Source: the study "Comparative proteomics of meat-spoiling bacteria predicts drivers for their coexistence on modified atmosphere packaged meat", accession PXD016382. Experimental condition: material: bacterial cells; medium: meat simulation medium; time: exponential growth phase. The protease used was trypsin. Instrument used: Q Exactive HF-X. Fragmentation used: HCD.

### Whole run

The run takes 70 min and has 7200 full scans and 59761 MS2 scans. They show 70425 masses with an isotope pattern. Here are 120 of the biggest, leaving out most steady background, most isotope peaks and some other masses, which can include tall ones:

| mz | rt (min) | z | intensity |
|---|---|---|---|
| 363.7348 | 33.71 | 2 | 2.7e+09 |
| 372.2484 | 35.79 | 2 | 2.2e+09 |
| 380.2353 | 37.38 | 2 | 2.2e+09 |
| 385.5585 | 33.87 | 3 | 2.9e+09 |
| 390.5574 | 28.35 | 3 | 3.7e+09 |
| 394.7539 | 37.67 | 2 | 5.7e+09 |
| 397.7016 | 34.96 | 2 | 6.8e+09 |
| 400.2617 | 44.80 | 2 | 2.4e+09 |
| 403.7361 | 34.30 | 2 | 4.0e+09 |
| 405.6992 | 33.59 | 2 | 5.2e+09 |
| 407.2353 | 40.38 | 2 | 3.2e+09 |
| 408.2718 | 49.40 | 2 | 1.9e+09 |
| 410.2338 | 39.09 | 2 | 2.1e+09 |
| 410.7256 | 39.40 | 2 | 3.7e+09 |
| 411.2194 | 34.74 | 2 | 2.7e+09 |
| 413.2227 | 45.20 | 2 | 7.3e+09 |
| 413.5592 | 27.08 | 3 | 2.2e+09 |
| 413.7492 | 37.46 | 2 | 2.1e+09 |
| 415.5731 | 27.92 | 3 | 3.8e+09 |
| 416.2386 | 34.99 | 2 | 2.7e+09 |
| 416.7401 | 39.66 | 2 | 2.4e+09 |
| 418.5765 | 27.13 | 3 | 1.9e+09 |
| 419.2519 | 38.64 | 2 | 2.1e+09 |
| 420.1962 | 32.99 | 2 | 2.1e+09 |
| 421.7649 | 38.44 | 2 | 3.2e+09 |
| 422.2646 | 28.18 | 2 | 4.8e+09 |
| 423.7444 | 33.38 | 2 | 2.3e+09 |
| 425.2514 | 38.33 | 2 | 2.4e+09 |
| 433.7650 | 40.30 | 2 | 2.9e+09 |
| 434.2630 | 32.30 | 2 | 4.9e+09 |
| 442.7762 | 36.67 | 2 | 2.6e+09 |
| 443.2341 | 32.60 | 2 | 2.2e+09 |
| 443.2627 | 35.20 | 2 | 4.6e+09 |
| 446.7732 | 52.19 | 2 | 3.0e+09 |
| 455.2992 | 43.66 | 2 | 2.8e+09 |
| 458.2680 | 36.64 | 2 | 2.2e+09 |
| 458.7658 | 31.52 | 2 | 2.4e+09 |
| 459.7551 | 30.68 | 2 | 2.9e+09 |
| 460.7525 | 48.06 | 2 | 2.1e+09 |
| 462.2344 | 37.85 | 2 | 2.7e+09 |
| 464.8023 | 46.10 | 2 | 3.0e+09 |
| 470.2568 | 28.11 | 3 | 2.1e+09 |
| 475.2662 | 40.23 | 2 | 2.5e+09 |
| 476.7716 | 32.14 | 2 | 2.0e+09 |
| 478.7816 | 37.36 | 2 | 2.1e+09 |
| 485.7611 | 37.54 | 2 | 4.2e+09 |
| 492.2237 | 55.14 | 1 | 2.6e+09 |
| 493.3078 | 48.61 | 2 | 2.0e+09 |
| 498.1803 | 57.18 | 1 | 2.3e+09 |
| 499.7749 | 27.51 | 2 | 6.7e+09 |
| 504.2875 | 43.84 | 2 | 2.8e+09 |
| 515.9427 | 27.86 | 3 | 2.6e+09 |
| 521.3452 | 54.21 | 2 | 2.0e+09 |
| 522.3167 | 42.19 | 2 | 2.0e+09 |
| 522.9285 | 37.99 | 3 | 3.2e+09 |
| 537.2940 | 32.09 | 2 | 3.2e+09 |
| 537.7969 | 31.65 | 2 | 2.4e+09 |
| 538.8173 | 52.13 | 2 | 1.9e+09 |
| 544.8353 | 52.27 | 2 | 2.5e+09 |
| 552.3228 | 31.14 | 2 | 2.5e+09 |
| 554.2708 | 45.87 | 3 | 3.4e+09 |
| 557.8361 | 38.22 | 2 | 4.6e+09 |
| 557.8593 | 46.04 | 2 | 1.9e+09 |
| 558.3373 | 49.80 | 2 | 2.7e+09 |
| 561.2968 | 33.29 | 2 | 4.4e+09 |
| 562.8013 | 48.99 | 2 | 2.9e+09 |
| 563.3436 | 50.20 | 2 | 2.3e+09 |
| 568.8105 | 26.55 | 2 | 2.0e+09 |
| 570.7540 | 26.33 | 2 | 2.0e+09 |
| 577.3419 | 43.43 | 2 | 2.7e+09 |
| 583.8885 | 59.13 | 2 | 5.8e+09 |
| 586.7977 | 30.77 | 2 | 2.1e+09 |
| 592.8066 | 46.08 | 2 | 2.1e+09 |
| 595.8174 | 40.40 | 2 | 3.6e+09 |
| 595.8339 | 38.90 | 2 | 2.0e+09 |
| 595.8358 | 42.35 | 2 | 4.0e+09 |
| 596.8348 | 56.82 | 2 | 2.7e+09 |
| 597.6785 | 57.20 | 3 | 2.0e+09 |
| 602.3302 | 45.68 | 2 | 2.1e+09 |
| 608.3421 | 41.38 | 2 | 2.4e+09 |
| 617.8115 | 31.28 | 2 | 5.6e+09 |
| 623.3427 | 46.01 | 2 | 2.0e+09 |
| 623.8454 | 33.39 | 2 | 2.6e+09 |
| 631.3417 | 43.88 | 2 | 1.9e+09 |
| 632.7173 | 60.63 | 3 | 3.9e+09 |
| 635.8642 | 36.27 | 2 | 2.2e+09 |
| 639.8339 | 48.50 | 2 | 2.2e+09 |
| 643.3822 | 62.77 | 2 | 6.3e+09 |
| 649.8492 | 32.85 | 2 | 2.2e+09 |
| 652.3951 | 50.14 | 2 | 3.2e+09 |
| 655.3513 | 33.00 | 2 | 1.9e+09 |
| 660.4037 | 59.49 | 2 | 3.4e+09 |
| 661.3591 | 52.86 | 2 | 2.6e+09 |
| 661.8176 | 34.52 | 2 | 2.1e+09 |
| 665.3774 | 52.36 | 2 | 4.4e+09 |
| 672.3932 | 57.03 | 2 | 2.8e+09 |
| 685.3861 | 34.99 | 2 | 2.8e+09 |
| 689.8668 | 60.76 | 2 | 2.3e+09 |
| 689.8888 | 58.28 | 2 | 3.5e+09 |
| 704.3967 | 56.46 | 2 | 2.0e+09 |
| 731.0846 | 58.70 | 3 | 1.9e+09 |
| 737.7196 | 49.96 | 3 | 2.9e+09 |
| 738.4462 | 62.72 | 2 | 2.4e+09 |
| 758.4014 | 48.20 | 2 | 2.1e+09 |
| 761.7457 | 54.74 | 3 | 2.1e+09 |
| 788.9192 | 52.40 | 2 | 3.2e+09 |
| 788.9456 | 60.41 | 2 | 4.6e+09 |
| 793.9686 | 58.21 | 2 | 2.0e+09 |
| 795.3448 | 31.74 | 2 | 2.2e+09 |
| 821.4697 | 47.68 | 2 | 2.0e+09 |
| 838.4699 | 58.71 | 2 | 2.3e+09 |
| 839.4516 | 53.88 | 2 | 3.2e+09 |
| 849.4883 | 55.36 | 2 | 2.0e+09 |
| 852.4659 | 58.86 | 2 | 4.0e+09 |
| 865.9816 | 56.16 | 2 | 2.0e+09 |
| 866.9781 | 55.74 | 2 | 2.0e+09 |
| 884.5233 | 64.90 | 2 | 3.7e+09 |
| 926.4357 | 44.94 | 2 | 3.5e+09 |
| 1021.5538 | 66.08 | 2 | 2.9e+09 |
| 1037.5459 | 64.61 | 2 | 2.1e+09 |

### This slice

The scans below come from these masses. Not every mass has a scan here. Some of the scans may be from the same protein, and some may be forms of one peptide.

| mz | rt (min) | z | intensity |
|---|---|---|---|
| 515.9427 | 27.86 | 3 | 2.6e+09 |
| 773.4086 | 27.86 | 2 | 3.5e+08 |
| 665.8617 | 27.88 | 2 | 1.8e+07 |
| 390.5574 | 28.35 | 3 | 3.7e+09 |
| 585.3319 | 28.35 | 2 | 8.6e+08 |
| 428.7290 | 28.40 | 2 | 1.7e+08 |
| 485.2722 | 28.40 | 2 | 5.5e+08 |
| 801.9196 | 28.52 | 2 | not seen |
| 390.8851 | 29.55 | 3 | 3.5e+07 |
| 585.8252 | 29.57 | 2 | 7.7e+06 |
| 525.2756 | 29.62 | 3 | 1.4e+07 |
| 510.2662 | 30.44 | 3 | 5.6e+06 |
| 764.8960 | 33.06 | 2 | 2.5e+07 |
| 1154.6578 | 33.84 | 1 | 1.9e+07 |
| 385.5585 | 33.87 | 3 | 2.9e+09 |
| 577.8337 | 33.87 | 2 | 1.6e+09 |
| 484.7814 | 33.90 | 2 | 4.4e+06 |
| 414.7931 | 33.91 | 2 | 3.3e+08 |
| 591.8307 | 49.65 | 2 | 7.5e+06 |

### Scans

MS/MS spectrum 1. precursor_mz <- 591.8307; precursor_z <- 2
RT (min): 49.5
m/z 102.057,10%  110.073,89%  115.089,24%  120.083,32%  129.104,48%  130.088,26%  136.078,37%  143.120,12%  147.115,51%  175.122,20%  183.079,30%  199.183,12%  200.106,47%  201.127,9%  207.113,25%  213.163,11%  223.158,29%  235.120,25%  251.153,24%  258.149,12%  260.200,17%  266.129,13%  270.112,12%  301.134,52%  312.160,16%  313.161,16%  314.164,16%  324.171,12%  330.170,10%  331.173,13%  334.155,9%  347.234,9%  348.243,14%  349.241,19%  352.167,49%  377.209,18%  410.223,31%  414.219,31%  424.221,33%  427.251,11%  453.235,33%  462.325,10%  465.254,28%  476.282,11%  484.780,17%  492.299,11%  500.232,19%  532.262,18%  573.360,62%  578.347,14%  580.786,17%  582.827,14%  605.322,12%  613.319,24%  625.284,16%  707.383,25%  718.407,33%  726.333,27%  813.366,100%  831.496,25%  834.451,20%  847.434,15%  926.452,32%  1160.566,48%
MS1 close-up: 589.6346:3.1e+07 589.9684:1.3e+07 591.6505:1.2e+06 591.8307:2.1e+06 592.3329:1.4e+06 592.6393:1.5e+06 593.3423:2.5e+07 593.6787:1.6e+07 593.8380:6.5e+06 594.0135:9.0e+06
Annotation:
m/z 147.12: y1 +K
m/z 377.21: y3 +TE
m/z 476.28: y4 +V
m/z 605.32: y5 +E
m/z 718.41: y6 +I
m/z 831.50: y7 +L
m/z 484.78: y8^2 +H
m/z 352.17: b3 +VS(fo)H
m/z 465.25: b4 +L
m/z 707.38: b6 +IE
m/z 129.10: y1-H2O
m/z 130.09: y1-NH3
m/z 258.15: y2-H2O
m/z 334.16: b3-H2O
m/z 324.17: a3
m/z 582.83: precursor-H2O^2
m/z 312.16: int(EVT-H2O)
m/z 330.17: int(EVT)
m/z 102.06: imm(E)
m/z 110.07: imm(H)
ID: VS(fo)HLIEVTEK, toss-up / (fo)-VSHLIEVTEK, long shot
From: Large ribosomal subunit protein uL30 (rpmD, A0A1D2L5G8)

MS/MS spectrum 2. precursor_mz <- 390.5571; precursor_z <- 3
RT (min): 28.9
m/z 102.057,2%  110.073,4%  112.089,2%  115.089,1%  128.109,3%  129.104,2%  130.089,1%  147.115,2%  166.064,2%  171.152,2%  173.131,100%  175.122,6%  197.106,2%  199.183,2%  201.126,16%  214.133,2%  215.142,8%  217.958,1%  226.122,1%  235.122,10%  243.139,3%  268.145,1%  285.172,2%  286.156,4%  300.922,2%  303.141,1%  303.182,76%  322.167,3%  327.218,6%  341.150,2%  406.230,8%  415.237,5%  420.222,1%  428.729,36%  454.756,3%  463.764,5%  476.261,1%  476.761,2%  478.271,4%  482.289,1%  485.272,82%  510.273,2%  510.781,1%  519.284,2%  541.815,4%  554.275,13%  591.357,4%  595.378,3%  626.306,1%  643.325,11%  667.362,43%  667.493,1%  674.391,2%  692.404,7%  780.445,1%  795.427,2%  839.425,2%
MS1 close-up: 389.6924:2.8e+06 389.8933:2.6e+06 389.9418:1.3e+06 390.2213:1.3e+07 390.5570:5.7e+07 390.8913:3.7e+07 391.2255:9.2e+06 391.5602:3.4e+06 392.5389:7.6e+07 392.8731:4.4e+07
Annotation:
m/z 175.12: y1 +R
m/z 303.18: y2 +Q
m/z 643.33: y5 +PQD
m/z 322.17: y5^2
m/z 428.73: y7^2 +GR
m/z 485.27: y8^2 +I
m/z 541.82: y9^2 +L
m/z 201.13: b2 +SL
m/z 285.17: y2-H2O
m/z 286.16: y2-NH3
m/z 839.43: y7-NH3
m/z 476.76: y8-NH3^2
m/z 173.13: a2
m/z 214.13: int(GR)
m/z 226.12: int(PQ)
m/z 327.22: int(IGR)
m/z 341.15: int(PQD)
m/z 112.09: imm(R-NH3)
ID: SLIGRPQDQR, near certain
From: Large ribosomal subunit protein uL30 (rpmD, A0A1D2L5G8)

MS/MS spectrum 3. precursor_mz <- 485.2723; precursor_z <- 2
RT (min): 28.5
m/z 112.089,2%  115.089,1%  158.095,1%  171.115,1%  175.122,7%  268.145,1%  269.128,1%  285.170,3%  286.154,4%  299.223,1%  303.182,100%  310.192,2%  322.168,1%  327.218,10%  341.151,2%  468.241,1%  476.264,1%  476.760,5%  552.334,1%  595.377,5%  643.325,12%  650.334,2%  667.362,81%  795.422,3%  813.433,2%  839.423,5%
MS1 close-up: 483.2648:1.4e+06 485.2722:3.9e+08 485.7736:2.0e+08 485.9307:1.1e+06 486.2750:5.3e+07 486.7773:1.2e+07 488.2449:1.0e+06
Against scan 2, the neutral mass is about 200.12 Da lighter. Recurring here: that scan's y1, y2, y5 and y5^2.
Annotation:
m/z 175.12: y1 +R
m/z 303.18: y2 +Q
m/z 643.33: y5 +PQD
m/z 322.17: y5^2
m/z 171.12: b2 +IG
m/z 327.22: b3 +R
m/z 552.33: b5 +PQ
m/z 667.36: b6 +D
m/z 795.42: b7 +Q
m/z 158.10: y1-NH3
m/z 285.17: y2-H2O
m/z 286.15: y2-NH3
m/z 839.42: y7-NH3
m/z 310.19: b3-NH3
m/z 650.33: b6-NH3
m/z 299.22: a3
m/z 476.26: precursor-H2O^2
m/z 476.76: precursor-NH3^2
m/z 341.15: int(PQD)
m/z 112.09: imm(R-NH3)
ID: IGRPQDQR, near certain
From: Large ribosomal subunit protein uL30 (rpmD, A0A1D2L5G8)

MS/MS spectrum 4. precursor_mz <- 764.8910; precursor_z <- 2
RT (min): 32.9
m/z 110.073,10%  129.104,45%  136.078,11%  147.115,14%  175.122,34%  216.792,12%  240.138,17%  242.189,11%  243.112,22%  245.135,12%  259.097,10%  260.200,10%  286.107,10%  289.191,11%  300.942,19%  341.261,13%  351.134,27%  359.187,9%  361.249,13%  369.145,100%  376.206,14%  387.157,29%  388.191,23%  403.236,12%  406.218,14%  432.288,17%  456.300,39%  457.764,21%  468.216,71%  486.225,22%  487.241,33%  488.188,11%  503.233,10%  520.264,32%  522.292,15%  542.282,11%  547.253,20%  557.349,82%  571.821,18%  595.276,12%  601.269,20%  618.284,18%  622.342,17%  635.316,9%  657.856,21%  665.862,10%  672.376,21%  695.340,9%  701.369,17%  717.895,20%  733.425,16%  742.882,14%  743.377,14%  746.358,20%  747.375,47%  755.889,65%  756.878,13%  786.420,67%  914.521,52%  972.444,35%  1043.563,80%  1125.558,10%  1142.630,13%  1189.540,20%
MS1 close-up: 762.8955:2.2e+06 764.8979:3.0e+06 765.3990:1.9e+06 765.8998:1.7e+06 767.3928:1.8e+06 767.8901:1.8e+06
Annotation:
m/z 175.12: y1 +R
m/z 456.30: y4 +PAI
m/z 557.35: y5 +T
m/z 672.38: y6 +D
m/z 786.42: y7 +N
m/z 914.52: y8 +K
m/z 457.76: y8^2
m/z 1043.56: y9 +E
m/z 522.29: y9^2
m/z 1142.63: y10 +V
m/z 571.82: y10^2
m/z 622.34: y11^2 +T
m/z 665.86: y12^2 +S
m/z 286.11: b3 +TN(-nh3)S
m/z 387.16: b4 +T
m/z 486.23: b5 +V
m/z 743.38: b7 +EK
m/z 972.44: b9 +ND
m/z 369.15: b4-H2O
m/z 468.22: b5-H2O
m/z 755.89: precursor-H2O^2
ID: TN(-nh3)STVEKNDTPAIR, likely
From: Large ribosomal subunit protein uL30 (rpmD, A0A1D2L5G8), if the peptide is right

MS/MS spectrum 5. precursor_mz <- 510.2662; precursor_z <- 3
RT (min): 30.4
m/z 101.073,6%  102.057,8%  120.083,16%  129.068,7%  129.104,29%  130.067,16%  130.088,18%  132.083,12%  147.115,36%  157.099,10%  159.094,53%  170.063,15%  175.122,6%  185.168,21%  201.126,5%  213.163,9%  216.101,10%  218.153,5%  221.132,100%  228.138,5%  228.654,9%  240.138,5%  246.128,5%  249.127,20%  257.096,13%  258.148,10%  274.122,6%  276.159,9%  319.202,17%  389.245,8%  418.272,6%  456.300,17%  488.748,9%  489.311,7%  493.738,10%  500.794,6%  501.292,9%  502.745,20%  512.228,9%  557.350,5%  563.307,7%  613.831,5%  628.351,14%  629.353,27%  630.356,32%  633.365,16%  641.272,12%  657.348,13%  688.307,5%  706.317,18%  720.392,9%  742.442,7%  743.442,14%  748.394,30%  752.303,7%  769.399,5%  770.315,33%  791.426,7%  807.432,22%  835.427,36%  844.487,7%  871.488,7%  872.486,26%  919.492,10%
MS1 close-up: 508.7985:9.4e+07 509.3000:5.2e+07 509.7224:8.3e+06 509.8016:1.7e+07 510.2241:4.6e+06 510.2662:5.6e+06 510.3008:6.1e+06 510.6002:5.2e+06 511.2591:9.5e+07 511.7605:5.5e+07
Annotation:
m/z 175.12: y1 +R
m/z 456.30: y4 +PAI
m/z 228.65: y4^2
m/z 557.35: y5 +T
m/z 769.40: y7 +N(-nh3)D
m/z 563.31: y10^2 +VEK
m/z 613.83: y11^2 +T
m/z 657.35: y12^2 +S
m/z 216.10: b2 +TN
m/z 102.06: imm(E)
ID: TNSTVEKN(-nh3)DTPAIR, toss-up
From: Large ribosomal subunit protein uL30 (rpmD, A0A1D2L5G8), if the peptide is right

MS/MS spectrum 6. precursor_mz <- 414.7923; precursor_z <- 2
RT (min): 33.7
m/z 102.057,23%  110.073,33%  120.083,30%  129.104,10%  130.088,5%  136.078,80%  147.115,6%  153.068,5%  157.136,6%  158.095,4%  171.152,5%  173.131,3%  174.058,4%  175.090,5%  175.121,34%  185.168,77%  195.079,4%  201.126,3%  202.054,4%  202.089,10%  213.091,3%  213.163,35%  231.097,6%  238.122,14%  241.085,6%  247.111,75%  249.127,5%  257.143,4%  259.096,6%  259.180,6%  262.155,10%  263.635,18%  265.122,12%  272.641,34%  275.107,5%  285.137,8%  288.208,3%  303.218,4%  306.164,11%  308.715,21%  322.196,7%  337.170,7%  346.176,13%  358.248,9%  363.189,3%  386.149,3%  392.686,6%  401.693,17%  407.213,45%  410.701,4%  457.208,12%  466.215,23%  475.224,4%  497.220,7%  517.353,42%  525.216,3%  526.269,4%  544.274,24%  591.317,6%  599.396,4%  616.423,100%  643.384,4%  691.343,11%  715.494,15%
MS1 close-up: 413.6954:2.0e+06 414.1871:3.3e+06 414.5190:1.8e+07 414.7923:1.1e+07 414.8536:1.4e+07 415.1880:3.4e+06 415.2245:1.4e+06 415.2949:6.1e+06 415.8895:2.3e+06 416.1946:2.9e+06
Annotation:
m/z 175.12: y1 +R
m/z 303.22: y2 +K
m/z 517.35: y4 +TL
m/z 259.18: y4^2
m/z 616.42: y5 +V
m/z 308.72: y5^2
m/z 715.49: y6 +V
m/z 358.25: y6^2
m/z 213.16: b2 +LV
m/z 158.10: y1-NH3
m/z 599.40: y5-NH3
m/z 185.17: a2
ID: LVVTLKR, likely
From: Large ribosomal subunit protein uL30 (rpmD, A0A1D2L5G8), if the peptide is right

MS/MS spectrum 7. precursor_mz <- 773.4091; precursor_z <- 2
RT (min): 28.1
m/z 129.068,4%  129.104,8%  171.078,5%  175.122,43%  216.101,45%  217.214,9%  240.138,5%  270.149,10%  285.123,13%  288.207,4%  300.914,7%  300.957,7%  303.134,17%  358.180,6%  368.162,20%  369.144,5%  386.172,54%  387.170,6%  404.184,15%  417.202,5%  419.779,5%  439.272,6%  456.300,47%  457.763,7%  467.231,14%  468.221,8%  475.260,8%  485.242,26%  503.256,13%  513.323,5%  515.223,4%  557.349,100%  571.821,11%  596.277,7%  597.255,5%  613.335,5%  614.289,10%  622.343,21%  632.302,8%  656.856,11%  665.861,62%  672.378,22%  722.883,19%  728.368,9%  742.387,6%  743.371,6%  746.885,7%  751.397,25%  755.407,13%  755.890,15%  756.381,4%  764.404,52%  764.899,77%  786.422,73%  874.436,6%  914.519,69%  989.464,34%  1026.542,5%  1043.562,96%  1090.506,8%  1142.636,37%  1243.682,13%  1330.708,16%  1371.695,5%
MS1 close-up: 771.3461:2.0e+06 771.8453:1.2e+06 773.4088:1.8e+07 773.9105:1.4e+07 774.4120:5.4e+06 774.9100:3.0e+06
Annotation:
m/z 175.12: y1 +R
m/z 288.21: y2 +I
m/z 456.30: y4 +PA
m/z 557.35: y5 +T
m/z 672.38: y6 +D
m/z 786.42: y7 +N
m/z 914.52: y8 +K
m/z 457.76: y8^2
m/z 1043.56: y9 +E
m/z 1142.64: y10 +V
m/z 571.82: y10^2
m/z 1243.68: y11 +T
m/z 622.34: y11^2
m/z 1330.71: y12 +S
m/z 665.86: y12^2
m/z 722.88: y13^2 +N
m/z 216.10: b2 +TN
m/z 303.13: b3 +S
m/z 404.18: b4 +T
m/z 503.26: b5 +V
m/z 632.30: b6 +E
m/z 874.44: b8 +KN
m/z 989.46: b9 +D
m/z 1371.70: b13
m/z 439.27: y4-NH3
m/z 1026.54: y9-NH3
m/z 613.34: y11-H2O^2
m/z 656.86: y12-H2O^2
m/z 285.12: b3-H2O
m/z 386.17: b4-H2O
m/z 485.24: b5-H2O
m/z 614.29: b6-H2O
m/z 742.39: b7-H2O
m/z 743.37: b7-NH3
m/z 475.26: a5
m/z 764.40: precursor-H2O^2
m/z 764.90: precursor-NH3^2
m/z 270.15: int(TPA)
m/z 358.18: int(KND)
m/z 417.20: int(STVE)
ID: TNSTVEKNDTPAIR, near certain
From: Large ribosomal subunit protein uL30 (rpmD, A0A1D2L5G8)

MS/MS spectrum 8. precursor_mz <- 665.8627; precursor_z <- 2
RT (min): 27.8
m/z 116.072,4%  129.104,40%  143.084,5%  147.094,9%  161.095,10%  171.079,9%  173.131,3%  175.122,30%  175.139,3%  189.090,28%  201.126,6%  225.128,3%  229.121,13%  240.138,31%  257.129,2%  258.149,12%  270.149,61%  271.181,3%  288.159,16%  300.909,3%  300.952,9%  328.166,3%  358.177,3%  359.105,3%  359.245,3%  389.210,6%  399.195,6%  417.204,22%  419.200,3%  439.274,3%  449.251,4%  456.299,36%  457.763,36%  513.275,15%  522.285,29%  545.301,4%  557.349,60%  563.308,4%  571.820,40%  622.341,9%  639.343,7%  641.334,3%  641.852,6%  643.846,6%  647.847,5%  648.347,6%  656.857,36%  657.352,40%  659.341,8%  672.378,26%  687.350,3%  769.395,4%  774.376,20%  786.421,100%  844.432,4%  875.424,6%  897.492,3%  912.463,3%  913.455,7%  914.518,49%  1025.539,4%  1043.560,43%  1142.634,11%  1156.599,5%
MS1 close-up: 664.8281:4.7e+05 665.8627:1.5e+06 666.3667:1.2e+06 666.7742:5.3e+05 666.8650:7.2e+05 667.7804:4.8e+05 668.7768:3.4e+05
Against scan 7, this peptide measures about 215.09 Da lighter. The two peak together, so the shorter may have broken off the longer in the ion source. Shared peaks include scan 7's y6, y7, y8, y8^2, y9, y10, y10^2 and y11^2. Moved by the same mass: that scan's b4 to 189.09 (b2 here), b5 to 288.16 (b3 here), b6 to 417.20 (b4 here), b8 to 659.34 (b6 here), b9 to 774.38 (b7 here).
Annotation:
m/z 175.12: y1 +R
m/z 359.25: y3 +AI
m/z 456.30: y4 +P
m/z 557.35: y5 +T
m/z 672.38: y6 +D
m/z 786.42: y7 +N
m/z 914.52: y8 +K
m/z 457.76: y8^2
m/z 1043.56: y9 +E
m/z 522.29: y9^2
m/z 1142.63: y10 +V
m/z 571.82: y10^2
m/z 622.34: y11^2 +T
m/z 189.09: b2 +ST
m/z 288.16: b3 +V
m/z 417.20: b4 +E
m/z 545.30: b5 +K
m/z 659.34: b6 +N
m/z 774.38: b7 +D
m/z 875.42: b8 +T
m/z 1156.60: b11 +PAI
m/z 271.18: y2-NH3
m/z 439.27: y4-NH3
m/z 769.40: y7-NH3
m/z 897.49: y8-NH3
m/z 449.25: y8-NH3^2
m/z 513.28: y9-H2O^2
m/z 563.31: y10-NH3^2
m/z 171.08: b2-H2O
m/z 270.15: b3-H2O
m/z 399.20: b4-H2O
m/z 641.33: b6-H2O
m/z 161.10: a2
m/z 389.21: a4
m/z 656.86: precursor-H2O^2
m/z 657.35: precursor-NH3^2
m/z 173.13: int(TV-CO)
m/z 201.13: int(TV)
m/z 229.12: int(VE)
m/z 240.14: int(EK-H2O)
m/z 258.15: int(EK)
m/z 358.18: int(KND)
ID: STVEKNDTPAIR, near certain
From: Large ribosomal subunit protein uL30 (rpmD, A0A1D2L5G8)

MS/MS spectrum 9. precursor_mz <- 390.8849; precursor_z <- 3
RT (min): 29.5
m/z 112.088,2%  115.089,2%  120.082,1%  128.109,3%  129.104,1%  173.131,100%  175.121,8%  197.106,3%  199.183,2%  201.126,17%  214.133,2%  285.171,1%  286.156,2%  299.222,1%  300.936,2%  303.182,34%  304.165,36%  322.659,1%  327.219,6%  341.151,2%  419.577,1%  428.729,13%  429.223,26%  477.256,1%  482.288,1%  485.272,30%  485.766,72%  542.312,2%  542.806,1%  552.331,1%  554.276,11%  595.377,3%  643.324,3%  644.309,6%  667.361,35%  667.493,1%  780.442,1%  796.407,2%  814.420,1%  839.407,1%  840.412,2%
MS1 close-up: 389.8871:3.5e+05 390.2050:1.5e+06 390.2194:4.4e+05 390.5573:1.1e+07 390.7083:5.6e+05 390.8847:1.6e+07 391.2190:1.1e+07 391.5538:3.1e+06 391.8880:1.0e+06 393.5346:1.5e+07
Relative to scan 2, the neutral mass is about 0.98 Da heavier. Recurring here: scan 2's b2, y1 and y2. Moved by the same mass, divided by the ion's charge: that scan's y5 to 644.31, y5^2 to 322.66, y7^2 to 429.22, y8^2 to 485.77, y9^2 to 542.31.
Annotation:
m/z 175.12: y1 +R
m/z 303.18: y2 +Q
m/z 644.31: y5 +PQ(deam)D
m/z 322.66: y5^2
m/z 429.22: y7^2 +GR
m/z 485.77: y8^2 +I
m/z 542.31: y9^2 +L
m/z 201.13: b2 +SL
m/z 285.17: y2-H2O
m/z 286.16: y2-NH3
m/z 840.41: y7-NH3
m/z 173.13: a2
m/z 214.13: int(GR)
m/z 327.22: int(IGR)
m/z 112.09: imm(R-NH3)
ID: SLIGRPQ(deam)DQR, very likely / SLIGRPQDQ(deam)R, long shot
From: Large ribosomal subunit protein uL30 (rpmD, A0A1D2L5G8)

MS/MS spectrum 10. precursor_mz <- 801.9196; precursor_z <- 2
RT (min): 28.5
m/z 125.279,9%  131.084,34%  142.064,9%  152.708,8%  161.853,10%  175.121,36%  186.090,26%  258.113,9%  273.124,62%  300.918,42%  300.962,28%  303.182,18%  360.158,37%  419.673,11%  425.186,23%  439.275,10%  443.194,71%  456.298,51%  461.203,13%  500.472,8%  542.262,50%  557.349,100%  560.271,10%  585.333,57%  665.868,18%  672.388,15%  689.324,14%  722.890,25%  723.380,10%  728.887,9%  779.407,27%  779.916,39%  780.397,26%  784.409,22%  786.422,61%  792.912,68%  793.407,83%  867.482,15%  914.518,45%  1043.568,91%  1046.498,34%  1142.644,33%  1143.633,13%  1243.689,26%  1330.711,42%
Against scan 7, this peptide measures about 57.02 Da heavier. Recurring here: scan 7's y7, y8, y9, y10, y11, y12, y12^2 and y13^2. Shifted by that mass: that scan's b2 to 273.12, b3 to 360.16, b4 to 461.20, b5 to 560.27, b6 to 689.32.
Annotation:
m/z 175.12: y1 +R
m/z 456.30: y4 +PAI
m/z 557.35: y5 +T
m/z 672.39: y6 +D
m/z 786.42: y7 +N
m/z 914.52: y8 +K
m/z 1043.57: y9 +E
m/z 1142.64: y10 +V
m/z 1243.69: y11 +T
m/z 1330.71: y12 +S
m/z 665.87: y12^2
m/z 722.89: y13^2 +N
m/z 273.12: b2 +(cam)-TN
m/z 360.16: b3 +S
m/z 461.20: b4 +T
m/z 560.27: b5 +V
m/z 689.32: b6 +E
m/z 1046.50: b9 +KND
m/z 439.28: y4-NH3
m/z 443.19: b4-H2O
m/z 542.26: b5-H2O
m/z 131.08: a1
m/z 792.91: precursor-H2O^2
m/z 793.41: precursor-NH3^2
ID: (cam)-TNSTVEKNDTPAIR, likely
From: Large ribosomal subunit protein uL30 (rpmD, A0A1D2L5G8), if the peptide is right

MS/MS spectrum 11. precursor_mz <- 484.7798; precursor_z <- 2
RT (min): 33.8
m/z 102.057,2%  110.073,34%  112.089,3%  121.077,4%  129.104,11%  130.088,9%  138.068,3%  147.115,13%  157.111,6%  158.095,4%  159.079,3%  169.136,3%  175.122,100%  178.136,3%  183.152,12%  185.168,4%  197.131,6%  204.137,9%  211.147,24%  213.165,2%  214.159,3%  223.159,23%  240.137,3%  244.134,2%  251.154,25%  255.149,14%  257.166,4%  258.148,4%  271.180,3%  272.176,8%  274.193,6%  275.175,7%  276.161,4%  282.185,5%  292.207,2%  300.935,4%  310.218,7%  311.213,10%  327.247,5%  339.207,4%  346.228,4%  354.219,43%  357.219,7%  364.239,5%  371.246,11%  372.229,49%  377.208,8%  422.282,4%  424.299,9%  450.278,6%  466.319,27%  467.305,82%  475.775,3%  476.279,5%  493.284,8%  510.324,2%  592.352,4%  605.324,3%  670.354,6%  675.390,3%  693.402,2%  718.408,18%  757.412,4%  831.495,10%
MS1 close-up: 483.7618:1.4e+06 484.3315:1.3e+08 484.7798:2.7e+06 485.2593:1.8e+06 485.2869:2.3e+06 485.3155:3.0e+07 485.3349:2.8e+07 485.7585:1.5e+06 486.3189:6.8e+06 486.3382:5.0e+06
Annotation:
m/z 147.12: y1 +K
m/z 276.16: y2 +E
m/z 377.21: y3 +T
m/z 476.28: y4 +V
m/z 605.32: y5 +E
m/z 718.41: y6 +I
m/z 831.50: y7 +L
m/z 251.15: b2 +HL
m/z 364.24: b3 +I
m/z 493.28: b4 +E
m/z 592.35: b5 +V
m/z 693.40: b6 +T
m/z 129.10: y1-H2O
m/z 130.09: y1-NH3
m/z 258.15: y2-H2O
m/z 346.23: b3-H2O
m/z 675.39: b6-H2O
m/z 223.16: a2
m/z 475.78: precursor-H2O^2
m/z 102.06: imm(E)
m/z 110.07: imm(H)
ID: HLIEVTEK, near certain
From: Large ribosomal subunit protein uL30 (rpmD, A0A1D2L5G8)

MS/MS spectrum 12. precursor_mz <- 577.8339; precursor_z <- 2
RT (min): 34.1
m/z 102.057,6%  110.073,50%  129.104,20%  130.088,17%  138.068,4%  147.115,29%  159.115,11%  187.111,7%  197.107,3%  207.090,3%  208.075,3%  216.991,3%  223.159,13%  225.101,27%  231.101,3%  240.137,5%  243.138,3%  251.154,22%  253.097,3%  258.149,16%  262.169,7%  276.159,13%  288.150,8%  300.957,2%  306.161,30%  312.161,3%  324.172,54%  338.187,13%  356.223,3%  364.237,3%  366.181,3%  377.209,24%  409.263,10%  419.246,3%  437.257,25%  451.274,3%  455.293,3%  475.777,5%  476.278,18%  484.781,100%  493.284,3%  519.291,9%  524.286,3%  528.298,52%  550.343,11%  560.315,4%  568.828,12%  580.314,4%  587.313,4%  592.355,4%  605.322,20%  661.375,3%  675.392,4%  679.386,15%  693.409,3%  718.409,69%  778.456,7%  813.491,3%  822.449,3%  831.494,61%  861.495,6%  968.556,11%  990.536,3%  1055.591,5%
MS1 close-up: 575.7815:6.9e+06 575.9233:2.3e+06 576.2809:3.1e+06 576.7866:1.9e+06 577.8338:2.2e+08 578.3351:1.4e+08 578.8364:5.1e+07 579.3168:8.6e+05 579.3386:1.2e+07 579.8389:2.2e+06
Relative to scan 11, the neutral mass is about 186.11 Da heavier. The two peak together, so the shorter may have broken off the longer in the ion source. Recurring here: that scan's y1, y2, y3, y4, y5, y6 and y7. Moved by the same mass: scan 11's b2 to 437.26 (b4 here), b3 to 550.34 (b5 here), b4 to 679.39 (b6 here), b5 to 778.46 (b7 here).
Annotation:
m/z 147.12: y1 +K
m/z 276.16: y2 +E
m/z 377.21: y3 +T
m/z 476.28: y4 +V
m/z 605.32: y5 +E
m/z 718.41: y6 +I
m/z 831.49: y7 +L
m/z 968.56: y8 +H
m/z 484.78: y8^2
m/z 1055.59: y9 +S
m/z 528.30: y9^2
m/z 187.11: b2 +VS
m/z 324.17: b3 +H
m/z 437.26: b4 +L
m/z 550.34: b5 +I
m/z 679.39: b6 +E
m/z 778.46: b7 +V
m/z 129.10: y1-H2O
m/z 130.09: y1-NH3
m/z 258.15: y2-H2O
m/z 587.31: y5-H2O
m/z 813.49: y7-H2O
m/z 475.78: y8-H2O^2
m/z 519.29: y9-H2O^2
m/z 306.16: b3-H2O
m/z 419.25: b4-H2O
m/z 661.38: b6-H2O
m/z 861.50: b8-H2O
m/z 990.54: b9-H2O
m/z 159.12: a2
m/z 409.26: a4
m/z 568.83: precursor-H2O^2
m/z 197.11: int(SH-CO)
m/z 207.09: int(SH-H2O)
m/z 223.16: int(HL-CO)
m/z 225.10: int(SH)
m/z 231.10: int(TE)
m/z 243.14: int(IE)
m/z 251.15: int(HL)
m/z 338.19: int(SHL)
m/z 356.22: int(LIE)
m/z 364.24: int(HLI)
m/z 451.27: int(SHLI)
m/z 455.29: int(LIEV)
m/z 493.28: int(HLIE)
m/z 102.06: imm(E)
m/z 110.07: imm(H)
ID: VSHLIEVTEK, near certain
From: Large ribosomal subunit protein uL30 (rpmD, A0A1D2L5G8)

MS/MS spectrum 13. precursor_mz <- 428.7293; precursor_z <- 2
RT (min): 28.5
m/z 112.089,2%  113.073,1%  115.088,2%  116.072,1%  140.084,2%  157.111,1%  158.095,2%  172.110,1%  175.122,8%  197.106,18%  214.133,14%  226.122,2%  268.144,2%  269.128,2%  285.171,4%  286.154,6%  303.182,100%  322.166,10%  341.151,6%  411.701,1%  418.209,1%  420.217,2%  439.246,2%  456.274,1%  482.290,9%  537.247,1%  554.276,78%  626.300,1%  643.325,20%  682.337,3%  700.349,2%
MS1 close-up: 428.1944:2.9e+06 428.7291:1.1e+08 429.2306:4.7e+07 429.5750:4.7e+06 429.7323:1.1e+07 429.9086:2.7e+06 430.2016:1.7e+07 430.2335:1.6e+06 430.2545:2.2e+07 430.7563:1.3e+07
Relative to scan 3, the neutral mass is about 113.09 Da lighter. The two peak together, so the shorter may have broken off the longer in the ion source. Shared peaks include scan 3's y1, y2, y5 and y5^2. Shifted by that mass: that scan's b3 to 214.13 (b2 here), b5 to 439.25 (b4 here), b6 to 554.28 (b5 here), b7 to 682.34 (b6 here).
Annotation:
m/z 175.12: y1 +R
m/z 303.18: y2 +Q
m/z 418.21: y3 +D
m/z 643.33: y5 +PQ
m/z 322.17: y5^2
m/z 214.13: b2 +GR
m/z 439.25: b4 +PQ
m/z 554.28: b5 +D
m/z 682.34: b6 +Q
m/z 157.11: y1-H2O
m/z 158.10: y1-NH3
m/z 285.17: y2-H2O
m/z 286.15: y2-NH3
m/z 626.30: y5-NH3
m/z 197.11: b2-NH3
m/z 537.25: b5-NH3
m/z 269.13: b5-NH3^2
m/z 420.22: precursor-NH3^2
m/z 226.12: int(PQ)
m/z 341.15: int(PQD)
m/z 112.09: imm(R-NH3)
ID: GRPQDQR, very likely
From: Large ribosomal subunit protein uL30 (rpmD, A0A1D2L5G8)

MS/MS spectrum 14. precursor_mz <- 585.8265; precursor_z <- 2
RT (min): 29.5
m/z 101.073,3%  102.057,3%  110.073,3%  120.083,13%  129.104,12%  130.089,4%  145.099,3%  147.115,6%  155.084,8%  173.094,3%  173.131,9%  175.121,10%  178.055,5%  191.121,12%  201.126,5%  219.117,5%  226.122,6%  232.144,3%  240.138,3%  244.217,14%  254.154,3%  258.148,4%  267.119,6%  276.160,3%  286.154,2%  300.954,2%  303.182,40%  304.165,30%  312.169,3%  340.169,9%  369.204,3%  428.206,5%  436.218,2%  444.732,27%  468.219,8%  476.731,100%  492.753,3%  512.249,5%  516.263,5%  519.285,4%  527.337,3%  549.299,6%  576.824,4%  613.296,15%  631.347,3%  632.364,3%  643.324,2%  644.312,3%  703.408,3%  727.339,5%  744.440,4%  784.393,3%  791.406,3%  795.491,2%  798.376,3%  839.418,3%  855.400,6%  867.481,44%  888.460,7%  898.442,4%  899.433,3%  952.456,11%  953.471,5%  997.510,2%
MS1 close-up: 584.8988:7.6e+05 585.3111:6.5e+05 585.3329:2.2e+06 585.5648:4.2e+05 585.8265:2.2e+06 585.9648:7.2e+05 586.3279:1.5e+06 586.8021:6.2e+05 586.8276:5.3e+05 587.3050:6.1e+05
Annotation: none
ID: no reliable match

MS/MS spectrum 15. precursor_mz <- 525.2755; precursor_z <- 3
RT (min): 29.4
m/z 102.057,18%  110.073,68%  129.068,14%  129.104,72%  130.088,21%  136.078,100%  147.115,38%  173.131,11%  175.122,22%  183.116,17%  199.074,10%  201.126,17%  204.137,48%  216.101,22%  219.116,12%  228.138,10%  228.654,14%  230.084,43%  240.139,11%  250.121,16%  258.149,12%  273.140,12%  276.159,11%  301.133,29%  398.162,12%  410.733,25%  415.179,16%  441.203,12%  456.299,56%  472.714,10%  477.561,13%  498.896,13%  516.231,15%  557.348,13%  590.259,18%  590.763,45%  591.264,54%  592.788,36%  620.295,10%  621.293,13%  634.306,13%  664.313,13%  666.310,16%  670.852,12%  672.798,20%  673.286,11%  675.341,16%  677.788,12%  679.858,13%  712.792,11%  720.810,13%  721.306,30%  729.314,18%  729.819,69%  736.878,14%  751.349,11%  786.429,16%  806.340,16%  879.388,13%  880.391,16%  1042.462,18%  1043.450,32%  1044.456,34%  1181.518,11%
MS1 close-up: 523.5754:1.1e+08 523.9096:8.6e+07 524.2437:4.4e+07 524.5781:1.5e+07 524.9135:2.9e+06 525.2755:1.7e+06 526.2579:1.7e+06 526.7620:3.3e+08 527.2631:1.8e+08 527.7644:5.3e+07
Annotation:
m/z 175.12: y1 +R
m/z 456.30: y4 +PAI
m/z 228.65: y4^2
m/z 557.35: y5 +T
m/z 786.43: y7 +ND
m/z 679.86: y12^2
m/z 736.88: y13^2 +N
m/z 216.10: b2 +TN
m/z 670.85: y12-H2O^2
m/z 199.07: b2-NH3
m/z 102.06: imm(E)
ID: TNS(fo)TVEKNDTPAIR, long shot / TNST(fo)VEKNDTPAIR, long shot
From: Large ribosomal subunit protein uL30 (rpmD, A0A1D2L5G8), if the peptide is right

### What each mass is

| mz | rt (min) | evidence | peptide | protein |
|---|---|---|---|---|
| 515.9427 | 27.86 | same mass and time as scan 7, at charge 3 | TNSTVEKNDTPAIR | rpmD |
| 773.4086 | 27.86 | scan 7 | TNSTVEKNDTPAIR | rpmD |
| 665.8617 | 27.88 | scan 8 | STVEKNDTPAIR | rpmD |
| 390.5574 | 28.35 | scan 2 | SLIGRPQDQR | rpmD |
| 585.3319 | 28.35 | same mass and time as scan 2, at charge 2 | SLIGRPQDQR | rpmD |
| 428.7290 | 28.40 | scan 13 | GRPQDQR | rpmD |
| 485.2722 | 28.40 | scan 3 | IGRPQDQR | rpmD |
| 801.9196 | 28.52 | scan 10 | (cam)-TNSTVEKNDTPAIR (uncertain) | rpmD, if the peptide is right |
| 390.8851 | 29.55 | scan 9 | SLIGRPQ(deam)DQR (site uncertain) | rpmD |
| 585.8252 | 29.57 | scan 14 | unknown | - |
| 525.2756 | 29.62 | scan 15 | TNS(fo)TVEKNDTPAIR (only a guess) | rpmD, if the peptide is right |
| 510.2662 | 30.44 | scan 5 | TNSTVEKN(-nh3)DTPAIR (only a guess) | rpmD, if the peptide is right |
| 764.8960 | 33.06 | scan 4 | TN(-nh3)STVEKNDTPAIR (uncertain) | rpmD, if the peptide is right |
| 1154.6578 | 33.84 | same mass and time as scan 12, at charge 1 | VSHLIEVTEK | rpmD |
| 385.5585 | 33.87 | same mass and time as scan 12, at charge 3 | VSHLIEVTEK | rpmD |
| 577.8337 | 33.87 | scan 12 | VSHLIEVTEK | rpmD |
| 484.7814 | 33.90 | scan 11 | HLIEVTEK | rpmD |
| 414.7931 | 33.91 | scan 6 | LVVTLKR (uncertain) | rpmD, if the peptide is right |
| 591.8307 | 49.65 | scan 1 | VS(fo)HLIEVTEK (site uncertain) | rpmD |

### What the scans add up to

- Scans 1, 2, 3, 7, 8, 9, 11, 12 and 13: 7 peptides of Large ribosomal subunit protein uL30 (rpmD, A0A1D2L5G8). These scans cover residues 12-21, 32-45 and 51-60 of its 60 residues. Scans 4, 5, 6, 10 and 15 may belong here too.